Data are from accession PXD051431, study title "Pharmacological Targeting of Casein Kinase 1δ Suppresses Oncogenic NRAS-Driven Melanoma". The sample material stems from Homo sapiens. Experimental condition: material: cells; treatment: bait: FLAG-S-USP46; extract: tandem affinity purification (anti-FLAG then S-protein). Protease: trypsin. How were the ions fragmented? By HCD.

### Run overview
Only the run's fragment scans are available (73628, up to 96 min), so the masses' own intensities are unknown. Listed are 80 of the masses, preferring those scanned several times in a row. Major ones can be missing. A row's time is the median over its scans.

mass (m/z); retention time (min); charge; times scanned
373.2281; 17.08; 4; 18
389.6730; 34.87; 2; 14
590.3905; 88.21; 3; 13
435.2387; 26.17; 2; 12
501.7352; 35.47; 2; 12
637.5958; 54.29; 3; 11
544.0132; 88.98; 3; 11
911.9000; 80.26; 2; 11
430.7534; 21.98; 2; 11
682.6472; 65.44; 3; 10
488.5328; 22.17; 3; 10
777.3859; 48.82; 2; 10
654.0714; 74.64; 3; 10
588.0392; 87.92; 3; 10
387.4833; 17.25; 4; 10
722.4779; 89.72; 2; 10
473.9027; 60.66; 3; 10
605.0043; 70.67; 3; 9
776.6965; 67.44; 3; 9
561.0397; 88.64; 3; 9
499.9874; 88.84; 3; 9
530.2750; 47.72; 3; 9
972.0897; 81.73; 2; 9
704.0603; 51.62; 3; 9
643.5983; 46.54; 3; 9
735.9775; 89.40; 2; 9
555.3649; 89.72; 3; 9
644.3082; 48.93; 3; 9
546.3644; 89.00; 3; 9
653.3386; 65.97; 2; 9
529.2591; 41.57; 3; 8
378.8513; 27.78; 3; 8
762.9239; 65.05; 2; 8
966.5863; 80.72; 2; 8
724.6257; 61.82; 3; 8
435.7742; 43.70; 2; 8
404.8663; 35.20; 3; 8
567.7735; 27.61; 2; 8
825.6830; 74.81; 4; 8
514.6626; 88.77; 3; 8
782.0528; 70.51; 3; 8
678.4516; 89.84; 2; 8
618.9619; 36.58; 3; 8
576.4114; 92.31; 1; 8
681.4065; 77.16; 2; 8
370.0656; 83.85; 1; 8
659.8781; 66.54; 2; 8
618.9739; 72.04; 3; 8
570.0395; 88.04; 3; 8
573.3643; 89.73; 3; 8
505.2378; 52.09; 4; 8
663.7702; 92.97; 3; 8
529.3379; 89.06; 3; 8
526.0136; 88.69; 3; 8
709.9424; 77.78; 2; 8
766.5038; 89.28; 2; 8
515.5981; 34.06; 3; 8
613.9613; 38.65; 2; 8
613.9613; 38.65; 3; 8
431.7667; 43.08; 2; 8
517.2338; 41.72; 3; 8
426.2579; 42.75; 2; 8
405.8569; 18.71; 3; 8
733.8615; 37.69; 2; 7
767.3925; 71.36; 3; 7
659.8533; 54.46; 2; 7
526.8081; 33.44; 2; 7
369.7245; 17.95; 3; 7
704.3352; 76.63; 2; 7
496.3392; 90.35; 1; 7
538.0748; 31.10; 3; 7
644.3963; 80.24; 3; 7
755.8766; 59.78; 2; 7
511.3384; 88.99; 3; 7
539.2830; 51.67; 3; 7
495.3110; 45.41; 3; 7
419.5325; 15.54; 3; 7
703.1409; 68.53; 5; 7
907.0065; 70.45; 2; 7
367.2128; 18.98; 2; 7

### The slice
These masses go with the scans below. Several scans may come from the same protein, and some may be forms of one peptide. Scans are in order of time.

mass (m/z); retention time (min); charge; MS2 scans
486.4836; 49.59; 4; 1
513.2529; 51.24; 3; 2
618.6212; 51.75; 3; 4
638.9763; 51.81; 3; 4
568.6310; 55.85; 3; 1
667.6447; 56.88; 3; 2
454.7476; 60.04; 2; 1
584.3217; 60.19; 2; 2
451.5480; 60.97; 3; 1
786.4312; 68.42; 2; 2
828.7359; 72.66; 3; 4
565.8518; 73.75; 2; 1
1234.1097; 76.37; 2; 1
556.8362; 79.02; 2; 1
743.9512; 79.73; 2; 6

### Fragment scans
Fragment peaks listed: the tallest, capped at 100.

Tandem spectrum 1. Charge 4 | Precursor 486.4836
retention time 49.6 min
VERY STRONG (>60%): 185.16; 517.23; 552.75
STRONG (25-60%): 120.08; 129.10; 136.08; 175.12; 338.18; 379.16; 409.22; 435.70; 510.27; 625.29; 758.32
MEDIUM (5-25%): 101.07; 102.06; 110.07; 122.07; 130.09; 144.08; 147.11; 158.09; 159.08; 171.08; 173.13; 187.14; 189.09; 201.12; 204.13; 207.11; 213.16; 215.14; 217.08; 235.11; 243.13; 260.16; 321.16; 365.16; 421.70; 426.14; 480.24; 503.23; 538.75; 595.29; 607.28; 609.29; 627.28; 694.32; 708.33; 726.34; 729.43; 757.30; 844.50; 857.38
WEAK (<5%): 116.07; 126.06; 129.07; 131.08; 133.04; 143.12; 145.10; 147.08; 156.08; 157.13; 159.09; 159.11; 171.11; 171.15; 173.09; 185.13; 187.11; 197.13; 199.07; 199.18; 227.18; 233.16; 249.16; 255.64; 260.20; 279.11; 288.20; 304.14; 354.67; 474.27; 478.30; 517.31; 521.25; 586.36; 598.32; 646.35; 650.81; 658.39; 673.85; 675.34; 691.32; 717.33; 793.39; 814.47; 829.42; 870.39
First choice: (fo)-HEMPPHIYAITDTAYR
Chance of being right: 90%
Close rivals: none close
Fragment annotation:
- imm(E), 102.06
- imm(H), 110.07
- imm(Y), 136.08
- internal-TA-CO, 145.10
- internal-AI-CO, 157.13
- y(1)-NH3, 158.09
- internal-TA, 173.09
- y(1), 175.12
- internal-AI, 185.13
- internal-IT-CO, 187.14
- internal-TD-CO, 189.09
- internal-IT-H2O, 197.13
- internal-TD-H2O, 199.07
- internal-YA-CO, 207.11
- internal-IT, 215.14
- internal-TD, 217.08
- internal-YA, 235.11
- y(4) 2+, 255.64
- y(5)-H2O 2+, 304.14
- y(2)-NH3, 321.16
- y(2), 338.18
- y(6)-H2O 2+, 354.67
- b(6) 2+, 379.16
- y(3), 409.22
- b(3), 426.14
- b(7) 2+, 435.70
- y(4), 510.27
- b(8) 2+, 517.23
- b(9) 2+, 552.75
- y(5)-H2O, 607.28
- b(10) 2+, 609.29
- y(5), 625.29
- b(11)-H2O 2+, 650.81
- y(6)-H2O, 708.33
- b(12) 2+, 717.33
- y(6), 726.34
- b(6), 757.30
- b(7), 870.39

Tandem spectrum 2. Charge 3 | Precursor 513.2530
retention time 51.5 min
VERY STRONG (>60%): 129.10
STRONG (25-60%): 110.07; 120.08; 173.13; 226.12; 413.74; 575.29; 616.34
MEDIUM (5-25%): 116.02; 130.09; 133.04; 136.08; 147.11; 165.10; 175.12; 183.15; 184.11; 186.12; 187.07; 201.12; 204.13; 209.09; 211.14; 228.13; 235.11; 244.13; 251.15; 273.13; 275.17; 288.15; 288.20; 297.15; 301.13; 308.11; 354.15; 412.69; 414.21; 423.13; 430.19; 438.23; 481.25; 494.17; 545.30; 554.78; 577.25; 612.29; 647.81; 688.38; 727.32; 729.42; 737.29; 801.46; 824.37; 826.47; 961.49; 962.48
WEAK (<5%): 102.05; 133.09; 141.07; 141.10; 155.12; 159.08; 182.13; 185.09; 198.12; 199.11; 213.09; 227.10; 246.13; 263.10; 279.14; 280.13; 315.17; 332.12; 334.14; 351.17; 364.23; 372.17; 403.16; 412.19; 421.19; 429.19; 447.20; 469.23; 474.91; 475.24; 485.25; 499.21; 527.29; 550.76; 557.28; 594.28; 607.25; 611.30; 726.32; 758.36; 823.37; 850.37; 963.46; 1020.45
First choice: DKADFC(cam)IIHYAGK
Chance of being right: 99%
Close rivals: none close
Fragment annotation:
- imm(H), 110.07
- imm(F), 120.08
- y(1)-H2O, 129.10
- y(1)-NH3, 130.09
- imm(C(cam)), 133.04
- imm(Y), 136.08
- y(1), 147.11
- y(2)-H2O, 186.12
- y(2), 204.13
- b(2)-H2O, 226.12
- b(2)-NH3, 227.10
- b(2), 244.13
- y(3), 275.17
- b(5)-H2O 2+, 280.13
- y(5) 2+, 288.15
- b(3)-H2O, 297.15
- b(3), 315.17
- internal-ADF, 334.14
- internal-IIH, 364.23
- internal-HYA, 372.17
- internal-IHY, 414.21
- internal-FC(cam)I, 421.19
- internal-DFC(cam), 423.13
- internal-HYAG, 429.19
- b(4), 430.19
- y(4), 438.23
- y(12) 3+, 474.91
- y(12) 3+ iso1, 475.24
- y(8) 2+, 481.25
- internal-IHYA, 485.25
- internal-ADFC(cam), 494.17
- internal-IIHY, 527.29
- b(9) 2+, 550.76
- y(9) 2+, 554.78
- y(5), 575.29
- b(5), 577.25
- y(10) 2+, 612.29
- y(11) 2+, 647.81
- y(6), 688.38
- b(6), 737.29
- y(7), 801.46
- b(7), 850.37
- y(8), 961.49
- b(8), 963.46

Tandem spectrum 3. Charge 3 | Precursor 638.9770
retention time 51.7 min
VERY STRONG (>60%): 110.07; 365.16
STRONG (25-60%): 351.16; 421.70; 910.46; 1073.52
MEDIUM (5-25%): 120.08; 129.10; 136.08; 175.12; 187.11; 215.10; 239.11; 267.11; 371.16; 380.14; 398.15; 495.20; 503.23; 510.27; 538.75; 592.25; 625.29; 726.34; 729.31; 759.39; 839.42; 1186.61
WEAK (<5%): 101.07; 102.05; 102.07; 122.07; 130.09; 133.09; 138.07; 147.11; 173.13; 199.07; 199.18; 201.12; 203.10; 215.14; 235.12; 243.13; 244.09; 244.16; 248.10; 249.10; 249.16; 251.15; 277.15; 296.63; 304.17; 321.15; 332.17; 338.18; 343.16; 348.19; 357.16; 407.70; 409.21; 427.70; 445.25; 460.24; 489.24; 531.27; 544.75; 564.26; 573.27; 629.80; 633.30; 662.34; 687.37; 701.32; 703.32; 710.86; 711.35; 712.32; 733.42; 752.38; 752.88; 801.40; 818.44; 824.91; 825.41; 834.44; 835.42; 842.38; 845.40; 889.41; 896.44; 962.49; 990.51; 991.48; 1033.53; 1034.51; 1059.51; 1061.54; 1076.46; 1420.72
Compared with scan 1, the neutral mass is about 28.00 Da lighter. The peaks in common include scan 1's y(1), y(2), y(3), y(4), y(5) and y(6). Shifted by that mass, divided by the ion's charge: scan 1's b(3) to 398.15, b(6) to 729.31, b(6) 2+ to 365.16, b(7) 2+ to 421.70, b(8) 2+ to 503.23.
First choice: HEMPPHIYAITDTAYR
Chance of being right: 99%
Close rivals: none close
Fragment annotation:
- imm(E), 102.05
- imm(H), 110.07
- imm(Y), 136.08
- y(1), 175.12
- internal-IT, 215.14
- internal-PH, 235.12
- a(2), 239.11
- b(4) 2+, 248.10
- b(2)-H2O, 249.10
- internal-IY-CO, 249.16
- internal-HI, 251.15
- b(2), 267.11
- internal-IY, 277.15
- b(5) 2+, 296.63
- y(2)-NH3, 321.15
- internal-PPH, 332.17
- y(2), 338.18
- internal-IYA, 348.19
- b(6) 2+, 365.16
- b(3)-H2O, 380.14
- b(3), 398.15
- y(3), 409.21
- b(7) 2+, 421.70
- internal-PPHI, 445.25
- b(4), 495.20
- b(8) 2+, 503.23
- y(4), 510.27
- b(9) 2+, 538.75
- b(5), 592.25
- y(5), 625.29
- p-NH3 3+, 633.30
- y(11) 2+, 662.34
- a(6), 701.32
- b(12) 2+, 703.32
- y(12) 2+, 710.86
- y(6), 726.34
- b(6), 729.31
- y(13) 2+, 759.39
- y(14) 2+, 824.91
- y(14) 2+ iso1, 825.41
- y(7), 839.42
- y(8), 910.46
- y(9), 1073.52
- y(10), 1186.61
- y(12), 1420.72

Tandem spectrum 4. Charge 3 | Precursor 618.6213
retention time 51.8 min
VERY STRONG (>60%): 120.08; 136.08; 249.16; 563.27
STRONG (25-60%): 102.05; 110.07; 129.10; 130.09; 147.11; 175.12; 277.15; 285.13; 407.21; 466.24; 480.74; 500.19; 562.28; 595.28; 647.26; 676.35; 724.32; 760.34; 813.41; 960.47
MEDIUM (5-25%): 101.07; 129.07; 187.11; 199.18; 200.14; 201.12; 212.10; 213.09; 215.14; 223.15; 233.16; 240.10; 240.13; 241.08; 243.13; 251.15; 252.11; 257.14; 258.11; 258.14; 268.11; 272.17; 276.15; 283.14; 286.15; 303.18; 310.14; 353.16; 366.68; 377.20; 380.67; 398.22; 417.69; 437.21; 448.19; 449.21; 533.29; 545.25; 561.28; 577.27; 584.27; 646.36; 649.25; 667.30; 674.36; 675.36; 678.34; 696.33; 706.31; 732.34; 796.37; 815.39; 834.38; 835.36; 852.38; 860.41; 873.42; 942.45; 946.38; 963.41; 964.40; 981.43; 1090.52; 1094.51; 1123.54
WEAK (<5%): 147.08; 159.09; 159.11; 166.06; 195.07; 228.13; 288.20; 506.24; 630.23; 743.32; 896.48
First choice: NHTM(ox)FILEQEEYQR
Chance of being right: 99%
Close rivals: none close
Fragment annotation:
- imm(Q), 101.07
- imm(E), 102.05
- imm(H), 110.07
- imm(F), 120.08
- imm(Y), 136.08
- y(1), 175.12
- b(2), 252.11
- y(2)-NH3, 286.15
- y(2), 303.18
- b(3), 353.16
- b(6) 2+, 380.67
- y(6)-H2O 2+, 417.69
- b(7) 2+, 437.21
- y(3)-NH3, 449.21
- y(3), 466.24
- b(4), 500.19
- y(4)-H2O, 577.27
- y(4), 595.28
- b(5)-NH3, 630.23
- b(5), 647.26
- y(5)-H2O, 706.31
- y(5), 724.32
- a(6), 732.34
- b(6)-NH3, 743.32
- b(6), 760.34
- y(6)-H2O, 834.38
- y(6)-NH3, 835.36
- y(6), 852.38
- b(7), 873.42
- y(7)-H2O, 963.41
- y(7)-NH3, 964.40
- y(7), 981.43
- y(8), 1094.51

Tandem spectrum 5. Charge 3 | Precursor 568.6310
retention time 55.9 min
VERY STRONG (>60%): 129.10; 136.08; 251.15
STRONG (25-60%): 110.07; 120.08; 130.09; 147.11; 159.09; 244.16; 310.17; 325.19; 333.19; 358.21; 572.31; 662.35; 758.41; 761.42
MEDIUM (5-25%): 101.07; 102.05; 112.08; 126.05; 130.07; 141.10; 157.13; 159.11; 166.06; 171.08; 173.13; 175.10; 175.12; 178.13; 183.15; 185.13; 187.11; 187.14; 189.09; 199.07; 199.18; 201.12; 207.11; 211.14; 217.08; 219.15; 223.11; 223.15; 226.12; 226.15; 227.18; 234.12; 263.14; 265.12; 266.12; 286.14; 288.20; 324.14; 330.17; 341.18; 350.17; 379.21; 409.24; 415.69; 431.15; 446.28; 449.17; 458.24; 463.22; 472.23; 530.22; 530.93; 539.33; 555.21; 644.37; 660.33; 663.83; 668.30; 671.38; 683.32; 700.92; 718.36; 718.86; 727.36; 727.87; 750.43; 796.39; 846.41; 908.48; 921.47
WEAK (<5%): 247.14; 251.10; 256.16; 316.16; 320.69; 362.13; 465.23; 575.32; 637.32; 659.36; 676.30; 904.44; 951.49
First choice: LHQSSDKFVSELWK
Chance of being right: 99%
Close rivals: none close
Fragment annotation:
- imm(Q), 101.07
- imm(E), 102.05
- imm(H), 110.07
- imm(F), 120.08
- y(1)-H2O, 129.10
- y(1)-NH3, 130.09
- y(1), 147.11
- imm(W), 159.09
- a(2), 223.15
- b(2), 251.15
- y(2)-NH3, 316.16
- internal-SEL, 330.17
- y(2), 333.19
- b(3), 379.21
- b(8)-H2O 2+, 463.22
- b(8) 2+, 472.23
- y(13) 3+, 530.93
- y(4), 575.32
- y(5), 662.35
- b(6), 668.30
- y(12)-H2O 2+, 718.36
- y(12)-NH3 2+, 718.86
- y(12) 2+, 727.36
- y(12) 2+ iso1, 727.87
- y(6), 761.42
- b(7), 796.39
- y(7), 908.48

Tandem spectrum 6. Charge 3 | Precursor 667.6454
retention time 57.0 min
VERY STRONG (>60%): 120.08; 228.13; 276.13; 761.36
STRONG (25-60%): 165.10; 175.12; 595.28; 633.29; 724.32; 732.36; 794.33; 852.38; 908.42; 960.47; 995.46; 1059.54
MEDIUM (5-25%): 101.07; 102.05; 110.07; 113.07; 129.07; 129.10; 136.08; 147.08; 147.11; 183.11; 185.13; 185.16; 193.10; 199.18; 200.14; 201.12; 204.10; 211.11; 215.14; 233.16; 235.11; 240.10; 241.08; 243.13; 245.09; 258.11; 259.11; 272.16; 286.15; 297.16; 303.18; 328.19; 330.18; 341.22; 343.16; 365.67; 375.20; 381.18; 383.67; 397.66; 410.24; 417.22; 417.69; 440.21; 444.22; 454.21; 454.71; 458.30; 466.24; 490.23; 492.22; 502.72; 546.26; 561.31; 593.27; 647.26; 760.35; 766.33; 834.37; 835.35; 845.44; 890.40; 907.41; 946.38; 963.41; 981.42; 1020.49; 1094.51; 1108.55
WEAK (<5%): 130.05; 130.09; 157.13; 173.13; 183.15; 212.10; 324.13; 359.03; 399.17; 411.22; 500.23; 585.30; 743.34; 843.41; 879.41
Against scan 4, the neutral mass is about 147.07 Da heavier. Recurring here: that scan's y(1), y(2), y(3), y(4), y(5), y(6), y(7) and y(8). Moved by the same mass, divided by the ion's charge: scan 4's b(2) to 399.17 (b(3) here), b(4) to 647.26 (b(5) here), b(5) to 794.33 (b(6) here), b(6) to 907.41 (b(7) here), b(6) 2+ to 454.21 (b(7) 2+ here).
First choice: FNHTM(ox)FILEQEEYQR
Chance of being right: 99%
Close rivals: none close
Fragment annotation:
- imm(Q), 101.07
- imm(E), 102.05
- imm(H), 110.07
- imm(F), 120.08
- imm(Y), 136.08
- y(1), 175.12
- y(2)-NH3, 286.15
- y(2), 303.18
- b(5) 2+, 324.13
- b(6) 2+, 397.66
- b(3), 399.17
- y(6)-H2O 2+, 417.69
- b(7) 2+, 454.21
- y(3), 466.24
- internal-LEQE, 500.23
- y(4), 595.28
- b(5), 647.26
- y(5), 724.32
- a(6), 766.33
- b(6), 794.33
- y(6)-H2O, 834.37
- y(6)-NH3, 835.35
- b(7)-CH4SO, 843.41
- y(6), 852.38
- a(7), 879.41
- b(7), 907.41
- y(7)-H2O, 963.41
- y(7), 981.42
- b(8), 1020.49
- y(8), 1094.51

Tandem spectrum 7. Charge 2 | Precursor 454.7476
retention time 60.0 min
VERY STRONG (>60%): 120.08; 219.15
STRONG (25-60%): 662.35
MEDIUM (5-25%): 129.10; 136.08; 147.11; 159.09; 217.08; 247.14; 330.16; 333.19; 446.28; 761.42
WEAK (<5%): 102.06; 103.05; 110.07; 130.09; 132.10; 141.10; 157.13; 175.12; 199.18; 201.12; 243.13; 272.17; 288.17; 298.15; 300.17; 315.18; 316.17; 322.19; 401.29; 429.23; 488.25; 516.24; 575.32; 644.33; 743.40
Compared with scan 5, the neutral mass is about 795.39 Da lighter. The peaks in common include that scan's y(1), y(2), y(4), y(5) and y(6).
First choice: FVSELWK
Chance of being right: 99%
Close rivals: none close
Fragment annotation:
- imm(E), 102.06
- imm(F), 120.08
- y(1)-H2O, 129.10
- y(1)-NH3, 130.09
- y(1), 147.11
- imm(W), 159.09
- internal-SE, 217.08
- a(2), 219.15
- internal-EL, 243.13
- b(2), 247.14
- internal-LW-CO, 272.17
- internal-LW, 300.17
- y(2)-H2O, 315.18
- b(3)-H2O, 316.17
- internal-SEL, 330.16
- y(2), 333.19
- internal-VSEL, 429.23
- y(3), 446.28
- internal-SELW, 516.24
- y(4), 575.32
- y(5)-H2O, 644.33
- y(5), 662.35
- y(6)-H2O, 743.40
- y(6), 761.42

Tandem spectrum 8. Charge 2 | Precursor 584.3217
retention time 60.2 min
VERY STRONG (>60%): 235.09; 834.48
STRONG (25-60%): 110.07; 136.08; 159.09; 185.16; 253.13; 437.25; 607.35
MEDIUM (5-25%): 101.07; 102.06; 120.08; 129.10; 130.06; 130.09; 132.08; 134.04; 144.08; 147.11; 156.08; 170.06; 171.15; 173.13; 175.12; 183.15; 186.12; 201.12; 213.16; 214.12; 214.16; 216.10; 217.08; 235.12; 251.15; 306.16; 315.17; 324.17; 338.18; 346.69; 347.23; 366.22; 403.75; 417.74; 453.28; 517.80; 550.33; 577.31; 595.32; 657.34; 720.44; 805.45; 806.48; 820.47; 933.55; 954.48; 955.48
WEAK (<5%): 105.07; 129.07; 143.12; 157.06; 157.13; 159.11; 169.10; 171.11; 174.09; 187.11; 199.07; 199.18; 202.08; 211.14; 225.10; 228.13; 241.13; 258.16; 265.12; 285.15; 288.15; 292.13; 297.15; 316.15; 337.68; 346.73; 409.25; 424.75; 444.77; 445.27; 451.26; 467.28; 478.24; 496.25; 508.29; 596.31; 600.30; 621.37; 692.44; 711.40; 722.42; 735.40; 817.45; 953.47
First choice: VSHLLGINVTD
Chance of being right: 99%
Close rivals: none close
Fragment annotation:
- imm(H), 110.07
- y(1), 134.04
- a(2), 159.11
- b(2)-H2O, 169.10
- b(2), 187.11
- y(2)-H2O, 217.08
- y(2), 235.09
- internal-GIN, 285.15
- internal-NVT-H2O, 297.15
- b(3)-H2O, 306.16
- internal-NVT, 315.17
- y(3)-H2O, 316.15
- b(3), 324.17
- internal-SHL, 338.18
- b(8) 2+, 417.74
- b(4), 437.25
- internal-SHLL, 451.26
- b(9) 2+, 467.28
- b(10) 2+, 517.80
- b(5), 550.33
- b(6), 607.35
- a(7), 692.44
- b(7), 720.44
- a(8), 806.48
- b(8), 834.48
- b(9), 933.55

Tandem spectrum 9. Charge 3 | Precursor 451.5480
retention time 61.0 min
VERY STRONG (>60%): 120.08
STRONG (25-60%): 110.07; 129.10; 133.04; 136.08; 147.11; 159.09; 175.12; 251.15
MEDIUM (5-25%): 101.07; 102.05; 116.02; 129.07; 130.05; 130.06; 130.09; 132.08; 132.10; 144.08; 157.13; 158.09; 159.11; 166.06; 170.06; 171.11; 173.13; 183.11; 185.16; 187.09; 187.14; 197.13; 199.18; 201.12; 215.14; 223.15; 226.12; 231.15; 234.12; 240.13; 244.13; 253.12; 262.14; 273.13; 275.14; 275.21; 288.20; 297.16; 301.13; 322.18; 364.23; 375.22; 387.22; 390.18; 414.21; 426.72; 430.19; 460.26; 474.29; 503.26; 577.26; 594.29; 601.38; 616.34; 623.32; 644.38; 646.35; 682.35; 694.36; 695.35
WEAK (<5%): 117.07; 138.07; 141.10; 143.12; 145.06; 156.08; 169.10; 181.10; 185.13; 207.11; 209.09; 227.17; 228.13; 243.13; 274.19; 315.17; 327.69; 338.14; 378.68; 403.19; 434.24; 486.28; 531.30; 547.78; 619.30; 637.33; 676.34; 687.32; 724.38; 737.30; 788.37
Compared with scan 2, the neutral mass is about 185.12 Da lighter. Recurring here: scan 2's b(2), b(3), b(4), b(5) and b(6). Shifted by that mass: scan 2's y(4) to 253.12 (y(2) here), y(5) to 390.18 (y(3) here), y(6) to 503.26 (y(4) here), y(7) to 616.34 (y(5) here).
First choice: DKADFC(cam)IIHYA
Chance of being right: 99%
Close rivals: none close
Fragment annotation:
- imm(H), 110.07
- imm(F), 120.08
- imm(C(cam)), 133.04
- imm(Y), 136.08
- b(2)-H2O, 226.12
- b(2), 244.13
- y(2), 253.12
- b(3)-H2O, 297.16
- b(3), 315.17
- internal-IIH, 364.23
- y(3), 390.18
- internal-IHY, 414.21
- b(4), 430.19
- y(4), 503.26
- b(5), 577.26
- y(5), 616.34
- y(10) 2+, 619.30
- b(6), 737.30

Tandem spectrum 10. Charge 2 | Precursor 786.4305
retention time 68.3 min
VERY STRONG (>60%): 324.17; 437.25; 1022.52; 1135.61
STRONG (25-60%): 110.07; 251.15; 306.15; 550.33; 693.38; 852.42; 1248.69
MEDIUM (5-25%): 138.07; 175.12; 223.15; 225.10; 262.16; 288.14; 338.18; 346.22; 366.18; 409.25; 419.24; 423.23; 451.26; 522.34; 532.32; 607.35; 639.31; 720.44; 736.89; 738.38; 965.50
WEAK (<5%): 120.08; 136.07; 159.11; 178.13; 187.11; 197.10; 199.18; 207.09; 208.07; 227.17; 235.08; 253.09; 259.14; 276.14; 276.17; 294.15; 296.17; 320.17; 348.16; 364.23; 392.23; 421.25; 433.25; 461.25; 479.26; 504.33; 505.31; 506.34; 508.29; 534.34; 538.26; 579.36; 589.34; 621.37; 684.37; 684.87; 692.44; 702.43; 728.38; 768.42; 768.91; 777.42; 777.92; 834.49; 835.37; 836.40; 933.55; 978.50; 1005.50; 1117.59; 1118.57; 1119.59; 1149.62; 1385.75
Compared with scan 8, this peptide measures about 404.22 Da heavier. Shared peaks include scan 8's b(2), b(3), b(4), b(5), b(6), b(7), b(8) and b(9). Shifted by that mass: scan 8's y(1) to 538.26 (y(4) here), y(2) to 639.31 (y(5) here).
First choice: VSHLLGINVTDFTR
Chance of being right: 99%
Close rivals: none close
Fragment annotation:
- imm(H), 110.07
- imm(F), 120.08
- a(2), 159.11
- y(1), 175.12
- b(2), 187.11
- internal-SH-CO, 197.10
- internal-LL-CO, 199.18
- internal-SH-H2O, 207.09
- internal-HL-CO, 223.15
- internal-SH, 225.10
- internal-LL, 227.17
- internal-HL, 251.15
- y(2)-NH3, 259.14
- a(3), 296.17
- b(3)-H2O, 306.15
- internal-SHL-H2O, 320.17
- b(3), 324.17
- internal-SHL, 338.18
- internal-HLL, 364.23
- a(4), 409.25
- b(4)-H2O, 419.24
- internal-HLLG, 421.25
- y(3), 423.23
- b(4), 437.25
- internal-SHLL, 451.26
- a(5), 522.34
- b(5)-H2O, 532.32
- y(4), 538.26
- b(5), 550.33
- a(6), 579.36
- b(6)-H2O, 589.34
- b(6), 607.35
- y(5), 639.31
- y(12)-H2O 2+, 684.37
- y(12)-NH3 2+, 684.87
- a(7), 692.44
- y(12) 2+, 693.38
- b(7)-H2O, 702.43
- b(7), 720.44
- y(13)-NH3 2+, 728.38
- y(13) 2+, 736.89
- y(6), 738.38
- p-H2O 2+, 777.42
- p-NH3 2+, 777.92
- b(8), 834.49
- y(7), 852.42
- b(9), 933.55
- y(8), 965.50
- y(9)-NH3, 1005.50
- y(9), 1022.52
- y(10)-H2O, 1117.59
- y(10)-NH3, 1118.57
- y(10), 1135.61
- b(11), 1149.62
- y(11), 1248.69
- y(12), 1385.75

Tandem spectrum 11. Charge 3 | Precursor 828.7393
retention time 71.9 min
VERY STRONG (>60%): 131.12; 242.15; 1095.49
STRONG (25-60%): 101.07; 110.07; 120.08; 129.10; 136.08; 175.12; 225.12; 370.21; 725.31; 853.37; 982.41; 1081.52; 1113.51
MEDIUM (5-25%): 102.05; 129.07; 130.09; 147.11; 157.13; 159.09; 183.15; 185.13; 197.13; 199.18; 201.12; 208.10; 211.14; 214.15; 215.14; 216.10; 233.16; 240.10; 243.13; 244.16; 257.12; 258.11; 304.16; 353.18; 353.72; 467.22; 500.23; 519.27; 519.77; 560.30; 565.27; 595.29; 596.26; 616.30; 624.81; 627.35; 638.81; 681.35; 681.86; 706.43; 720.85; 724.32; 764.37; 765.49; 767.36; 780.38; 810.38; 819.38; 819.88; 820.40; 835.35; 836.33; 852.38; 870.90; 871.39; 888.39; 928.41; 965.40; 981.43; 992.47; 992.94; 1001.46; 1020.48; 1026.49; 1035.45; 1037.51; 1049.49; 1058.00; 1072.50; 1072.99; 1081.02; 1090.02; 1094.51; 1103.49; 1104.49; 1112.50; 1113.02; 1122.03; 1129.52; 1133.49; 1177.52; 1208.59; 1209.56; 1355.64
First choice: LQQLFNHTM(ox)FILEQEEYQ(deam)R
Chance of being right: 99%
Close rivals: none close
Fragment annotation:
- imm(Q), 101.07
- imm(E), 102.05
- imm(H), 110.07
- imm(F), 120.08
- imm(Y), 136.08
- y(1), 175.12
- a(2), 214.15
- b(2)-NH3, 225.12
- internal-EQ-H2O, 240.10
- b(2), 242.15
- internal-QQ, 257.12
- internal-EQ, 258.11
- y(2), 304.16
- b(3)-NH3, 353.18
- b(3), 370.21
- y(3), 467.22
- b(9) 2+, 565.27
- y(4), 596.26
- b(10) 2+, 638.81
- y(5), 725.31
- y(6)-H2O, 835.35
- y(6)-NH3, 836.33
- y(6), 853.37
- y(13) 2+, 870.90
- y(13) 2+ iso1, 871.39
- y(7), 982.41
- y(15)-NH3 2+, 992.94
- y(15) 2+, 1001.46
- y(16)-NH3 2+, 1049.49
- y(16) 2+, 1058.00
- y(17)-CH4SO 2+, 1090.02
- y(8), 1095.49
- b(9)-NH3, 1112.50
- y(17)-H2O 2+, 1113.02
- y(17)-NH3 2+, 1113.51
- y(17) 2+, 1122.03
- b(9), 1129.52
- y(18)-NH3 2+, 1177.52
- y(9), 1208.59
- y(10), 1355.64

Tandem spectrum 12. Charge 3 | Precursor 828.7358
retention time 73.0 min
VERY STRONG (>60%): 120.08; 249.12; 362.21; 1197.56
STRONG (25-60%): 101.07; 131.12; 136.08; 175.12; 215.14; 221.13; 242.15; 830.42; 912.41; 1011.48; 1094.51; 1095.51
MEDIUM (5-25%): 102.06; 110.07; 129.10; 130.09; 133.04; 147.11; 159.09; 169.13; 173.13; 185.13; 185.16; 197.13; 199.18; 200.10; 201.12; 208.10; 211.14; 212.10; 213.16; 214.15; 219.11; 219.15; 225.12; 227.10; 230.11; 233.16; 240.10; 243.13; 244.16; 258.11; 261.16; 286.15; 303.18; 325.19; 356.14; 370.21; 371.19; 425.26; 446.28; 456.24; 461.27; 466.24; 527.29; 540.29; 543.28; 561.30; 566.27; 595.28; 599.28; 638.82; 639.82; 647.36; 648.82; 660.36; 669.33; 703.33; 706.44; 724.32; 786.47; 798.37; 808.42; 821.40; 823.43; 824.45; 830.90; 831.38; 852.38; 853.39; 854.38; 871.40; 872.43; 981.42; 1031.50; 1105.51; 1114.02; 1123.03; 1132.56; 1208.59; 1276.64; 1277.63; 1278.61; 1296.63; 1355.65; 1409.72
First choice: LQQLFNHTM(ox)FILEQEEYQR selected as M+1
Chance of being right: 40%
Close rivals: LQQ(deam)LFNHTM(ox)FILEQEEYQR (confidence 20%); LQQLFN(deam)HTM(ox)FILEQEEYQR (confidence 15%); other (confidence 25%)
Fragment annotation under the best match:
- imm(Q), 101.07
- imm(E), 102.06
- imm(H), 110.07
- imm(F), 120.08
- imm(Y), 136.08
- y(1), 175.12
- a(2), 214.15
- b(2)-NH3, 225.12
- b(2), 242.15
- y(2), 303.18
- b(3), 370.21
- internal-LEQ, 371.19
- y(3), 466.24
- y(4), 595.28
- y(10)-NH3 2+, 669.33
- y(5), 724.32
- y(6), 852.38
- y(6) iso1, 853.39
- y(7), 981.42
- y(8), 1094.51
- y(8) iso1, 1095.51

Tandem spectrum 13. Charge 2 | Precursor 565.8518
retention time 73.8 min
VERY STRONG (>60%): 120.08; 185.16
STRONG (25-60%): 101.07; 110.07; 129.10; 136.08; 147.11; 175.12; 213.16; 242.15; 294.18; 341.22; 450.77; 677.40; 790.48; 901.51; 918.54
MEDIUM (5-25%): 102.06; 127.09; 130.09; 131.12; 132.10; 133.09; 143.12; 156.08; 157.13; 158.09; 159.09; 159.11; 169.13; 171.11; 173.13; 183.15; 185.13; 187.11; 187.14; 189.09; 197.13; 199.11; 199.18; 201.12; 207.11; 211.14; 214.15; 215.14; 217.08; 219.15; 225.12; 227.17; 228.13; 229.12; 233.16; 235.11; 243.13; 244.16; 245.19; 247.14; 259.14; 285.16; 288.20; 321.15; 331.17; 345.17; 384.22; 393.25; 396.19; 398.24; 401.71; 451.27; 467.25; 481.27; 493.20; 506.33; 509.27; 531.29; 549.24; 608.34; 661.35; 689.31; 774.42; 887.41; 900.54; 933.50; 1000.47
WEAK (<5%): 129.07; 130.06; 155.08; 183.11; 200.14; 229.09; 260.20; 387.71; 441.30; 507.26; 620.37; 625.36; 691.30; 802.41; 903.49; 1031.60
First choice: VLQLGNIVFK
Chance of being right: 99%
Close rivals: none close
Fragment annotation:
- imm(Q), 101.07
- imm(F), 120.08
- y(1)-H2O, 129.10
- y(1)-NH3, 130.09
- y(1), 147.11
- a(2), 185.16
- b(2), 213.16
- internal-LGN, 285.16
- y(2), 294.18
- b(3), 341.22
- internal-GNIV, 384.22
- y(3), 393.25
- internal-LGNI, 398.24
- y(4), 506.33
- b(6)-NH3, 608.34
- y(5), 620.37
- y(6), 677.40
- y(7), 790.48
- y(8)-NH3, 901.51
- y(8), 918.54

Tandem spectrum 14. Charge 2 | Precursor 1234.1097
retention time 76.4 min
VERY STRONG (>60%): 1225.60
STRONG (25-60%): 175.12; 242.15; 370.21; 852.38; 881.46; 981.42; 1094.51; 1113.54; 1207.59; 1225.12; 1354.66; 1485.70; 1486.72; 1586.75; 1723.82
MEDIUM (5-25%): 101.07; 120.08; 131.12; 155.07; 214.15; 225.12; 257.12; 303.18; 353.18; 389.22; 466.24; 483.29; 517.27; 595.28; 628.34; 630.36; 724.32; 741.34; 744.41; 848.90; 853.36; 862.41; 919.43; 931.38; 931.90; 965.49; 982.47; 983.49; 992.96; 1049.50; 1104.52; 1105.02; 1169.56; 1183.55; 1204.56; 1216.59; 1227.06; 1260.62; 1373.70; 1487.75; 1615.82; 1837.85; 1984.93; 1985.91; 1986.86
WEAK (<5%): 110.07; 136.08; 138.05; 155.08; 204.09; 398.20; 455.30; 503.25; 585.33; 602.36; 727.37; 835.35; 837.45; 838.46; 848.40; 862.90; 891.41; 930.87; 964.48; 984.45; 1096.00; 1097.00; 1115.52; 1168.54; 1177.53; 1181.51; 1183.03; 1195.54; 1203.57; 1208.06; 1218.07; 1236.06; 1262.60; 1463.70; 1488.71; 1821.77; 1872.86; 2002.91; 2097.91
Compared with scan 11, the neutral mass is about 16.99 Da lighter. Shared peaks include that scan's b(2), b(3) and y(1). Moved by the same mass, divided by the ion's charge: scan 11's y(13) 2+ to 862.41, y(15) 2+ to 992.96, y(16) 2+ to 1049.50.
First choice: LQQLFNHTMFILEQEEYQR
Chance of being right: 99%
Close rivals: none close
Fragment annotation:
- imm(Q), 101.07
- imm(H), 110.07
- imm(F), 120.08
- imm(Y), 136.08
- y(1), 175.12
- a(2), 214.15
- b(2)-NH3, 225.12
- b(2), 242.15
- internal-QQ, 257.12
- y(2), 303.18
- b(3)-NH3, 353.18
- b(3), 370.21
- internal-QLF, 389.22
- a(4), 455.30
- y(3), 466.24
- b(4), 483.29
- internal-QQLF, 517.27
- y(4), 595.28
- a(5), 602.36
- b(5), 630.36
- y(5), 724.32
- b(6)-NH3, 727.37
- b(6), 744.41
- y(6)-NH3, 835.35
- y(6), 852.38
- y(13) 2+, 862.41
- b(7), 881.46
- y(14) 2+, 919.43
- y(7), 981.42
- y(15)-NH3 2+, 984.45
- y(15) 2+, 992.96
- y(16) 2+, 1049.50
- y(8), 1094.51
- y(17)-H2O 2+, 1104.52
- y(17)-NH3 2+, 1105.02
- b(9), 1113.54
- y(9), 1207.59
- p-NH3 2+, 1225.60
- b(10), 1260.62
- y(10), 1354.66
- b(11), 1373.70
- y(11), 1485.70
- y(12), 1586.75
- b(13), 1615.82
- y(13), 1723.82
- y(14), 1837.85
- y(15), 1984.93
- y(15) iso1, 1985.91

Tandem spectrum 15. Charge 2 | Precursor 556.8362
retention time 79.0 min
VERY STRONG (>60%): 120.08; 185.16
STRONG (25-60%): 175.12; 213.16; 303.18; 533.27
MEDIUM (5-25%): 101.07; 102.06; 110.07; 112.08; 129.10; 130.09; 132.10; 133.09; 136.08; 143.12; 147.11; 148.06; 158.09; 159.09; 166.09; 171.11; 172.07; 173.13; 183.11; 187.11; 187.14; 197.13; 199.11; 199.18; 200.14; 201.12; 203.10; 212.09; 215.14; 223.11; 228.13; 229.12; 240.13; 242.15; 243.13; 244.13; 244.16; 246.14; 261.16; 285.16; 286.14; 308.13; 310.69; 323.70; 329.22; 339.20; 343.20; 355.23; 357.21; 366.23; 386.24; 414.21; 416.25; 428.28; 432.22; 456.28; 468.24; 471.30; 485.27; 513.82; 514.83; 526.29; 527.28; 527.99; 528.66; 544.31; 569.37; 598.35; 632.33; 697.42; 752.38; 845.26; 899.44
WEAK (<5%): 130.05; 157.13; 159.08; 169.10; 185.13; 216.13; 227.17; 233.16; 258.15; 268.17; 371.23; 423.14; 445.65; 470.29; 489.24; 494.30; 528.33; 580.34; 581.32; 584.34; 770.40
First choice: VISGVLQLGNI
Chance of being right: 99%
Close rivals: none close
Fragment annotation:
- imm(Q), 101.07
- y(1), 132.10
- a(2), 185.16
- b(2), 213.16
- y(2)-H2O, 228.13
- y(2)-NH3, 229.12
- internal-ISG-H2O, 240.13
- internal-SGV, 244.13
- y(2), 246.14
- internal-ISG, 258.15
- y(3)-H2O, 285.16
- y(3)-NH3, 286.14
- a(4), 329.22
- b(4)-H2O, 339.20
- internal-LQL, 355.23
- b(4), 357.21
- y(4), 416.25
- a(5), 428.28
- b(5), 456.28
- y(5)-NH3, 527.28
- y(5), 544.31
- b(6), 569.37
- b(7), 697.42

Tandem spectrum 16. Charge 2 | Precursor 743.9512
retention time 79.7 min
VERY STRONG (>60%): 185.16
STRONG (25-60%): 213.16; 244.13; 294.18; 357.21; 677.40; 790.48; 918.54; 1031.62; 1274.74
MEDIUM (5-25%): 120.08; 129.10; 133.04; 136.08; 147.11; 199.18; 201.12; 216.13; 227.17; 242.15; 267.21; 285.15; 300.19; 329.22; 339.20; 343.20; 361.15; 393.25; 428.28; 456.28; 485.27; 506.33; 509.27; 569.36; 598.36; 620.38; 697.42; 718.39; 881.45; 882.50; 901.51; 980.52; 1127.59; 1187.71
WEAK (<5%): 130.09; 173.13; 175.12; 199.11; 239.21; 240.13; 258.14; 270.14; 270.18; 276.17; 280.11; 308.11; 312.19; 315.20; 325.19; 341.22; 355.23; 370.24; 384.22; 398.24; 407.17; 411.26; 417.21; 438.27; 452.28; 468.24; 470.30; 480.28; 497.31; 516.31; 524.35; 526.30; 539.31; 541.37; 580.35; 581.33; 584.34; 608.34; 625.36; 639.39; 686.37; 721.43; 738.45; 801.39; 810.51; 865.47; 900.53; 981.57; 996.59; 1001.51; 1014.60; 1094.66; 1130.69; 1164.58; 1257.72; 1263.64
Against scan 13, the neutral mass is about 356.20 Da heavier. The peaks in common include that scan's y(1), y(2), y(3), y(4), y(5), y(6), y(7) and y(8). Moved by the same mass: scan 13's b(3) to 697.42 (b(7) here).
First choice: VISGVLQLGNIVFK
Chance of being right: 99%
Close rivals: none close
Fragment annotation:
- imm(F), 120.08
- y(1)-H2O, 129.10
- y(1)-NH3, 130.09
- y(1), 147.11
- internal-IS-CO, 173.13
- a(2), 185.16
- internal-IS, 201.12
- b(2), 213.16
- internal-ISG-H2O, 240.13
- internal-LQ, 242.15
- internal-SGV, 244.13
- internal-ISG, 258.14
- internal-GVL, 270.18
- y(2)-H2O, 276.17
- internal-LGN, 285.15
- y(2), 294.18
- b(3), 300.19
- a(4), 329.22
- b(4)-H2O, 339.20
- internal-VLQ, 341.22
- internal-LQL, 355.23
- b(4), 357.21
- internal-GNIV, 384.22
- y(3), 393.25
- internal-GVLQ, 398.24
- a(5), 428.28
- b(5)-H2O, 438.27
- b(5), 456.28
- y(4), 506.33
- y(9) 2+, 516.31
- a(6), 541.37
- b(6), 569.36
- y(5), 620.38
- y(6), 677.40
- b(7), 697.42
- y(7), 790.48
- b(8), 810.51
- y(8)-NH3, 901.51
- y(8), 918.54
- b(10), 981.57
- y(9)-NH3, 1014.60
- y(9), 1031.62
- b(11), 1094.66
- y(10), 1130.69
- y(11), 1187.71
- y(12)-NH3, 1257.72
- y(12), 1274.74

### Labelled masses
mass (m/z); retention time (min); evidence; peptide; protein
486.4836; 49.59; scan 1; (fo)-HEMPPHIYAITDTAYR; MYH9
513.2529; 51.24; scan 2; DKADFC(cam)IIHYAGK; MYH9 (or a close relative)
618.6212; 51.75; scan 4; NHTM(ox)FILEQEEYQR; MYH9 (or a close relative)
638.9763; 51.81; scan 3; HEMPPHIYAITDTAYR; MYH9
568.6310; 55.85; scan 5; LHQSSDKFVSELWK; MYH9
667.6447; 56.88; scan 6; FNHTM(ox)FILEQEEYQR; MYH9 (or a close relative)
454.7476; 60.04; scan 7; FVSELWK; MYH9
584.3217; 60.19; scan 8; VSHLLGINVTD; MYH9
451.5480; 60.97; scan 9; DKADFC(cam)IIHYA; MYH9 (or a close relative)
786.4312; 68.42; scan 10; VSHLLGINVTDFTR; MYH9
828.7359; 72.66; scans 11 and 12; LQQLFNHTM(ox)FILEQEEYQ(deam)R; MYH9 (or a close relative)
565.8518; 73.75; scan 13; VLQLGNIVFK; MYH9 (or a close relative)
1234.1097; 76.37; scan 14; LQQLFNHTMFILEQEEYQR; MYH9 (or a close relative)
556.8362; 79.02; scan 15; VISGVLQLGNI; MYH9
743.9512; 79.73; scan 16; VISGVLQLGNIVFK; MYH9

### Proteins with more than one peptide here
- Scans 1, 2, 3, 4, 5, 6, 7, 8, 9, 10, 11, 13, 14, 15 and 16: 13 peptides of Myosin-9 (MYH9, P35579). These scans cover residues 144-159, 342-355, 374-387, 476-494, 564-576 and 600-613 of its 1960 residues. 6 of the peptides could also come from a close relative. Scan 12 may belong here too.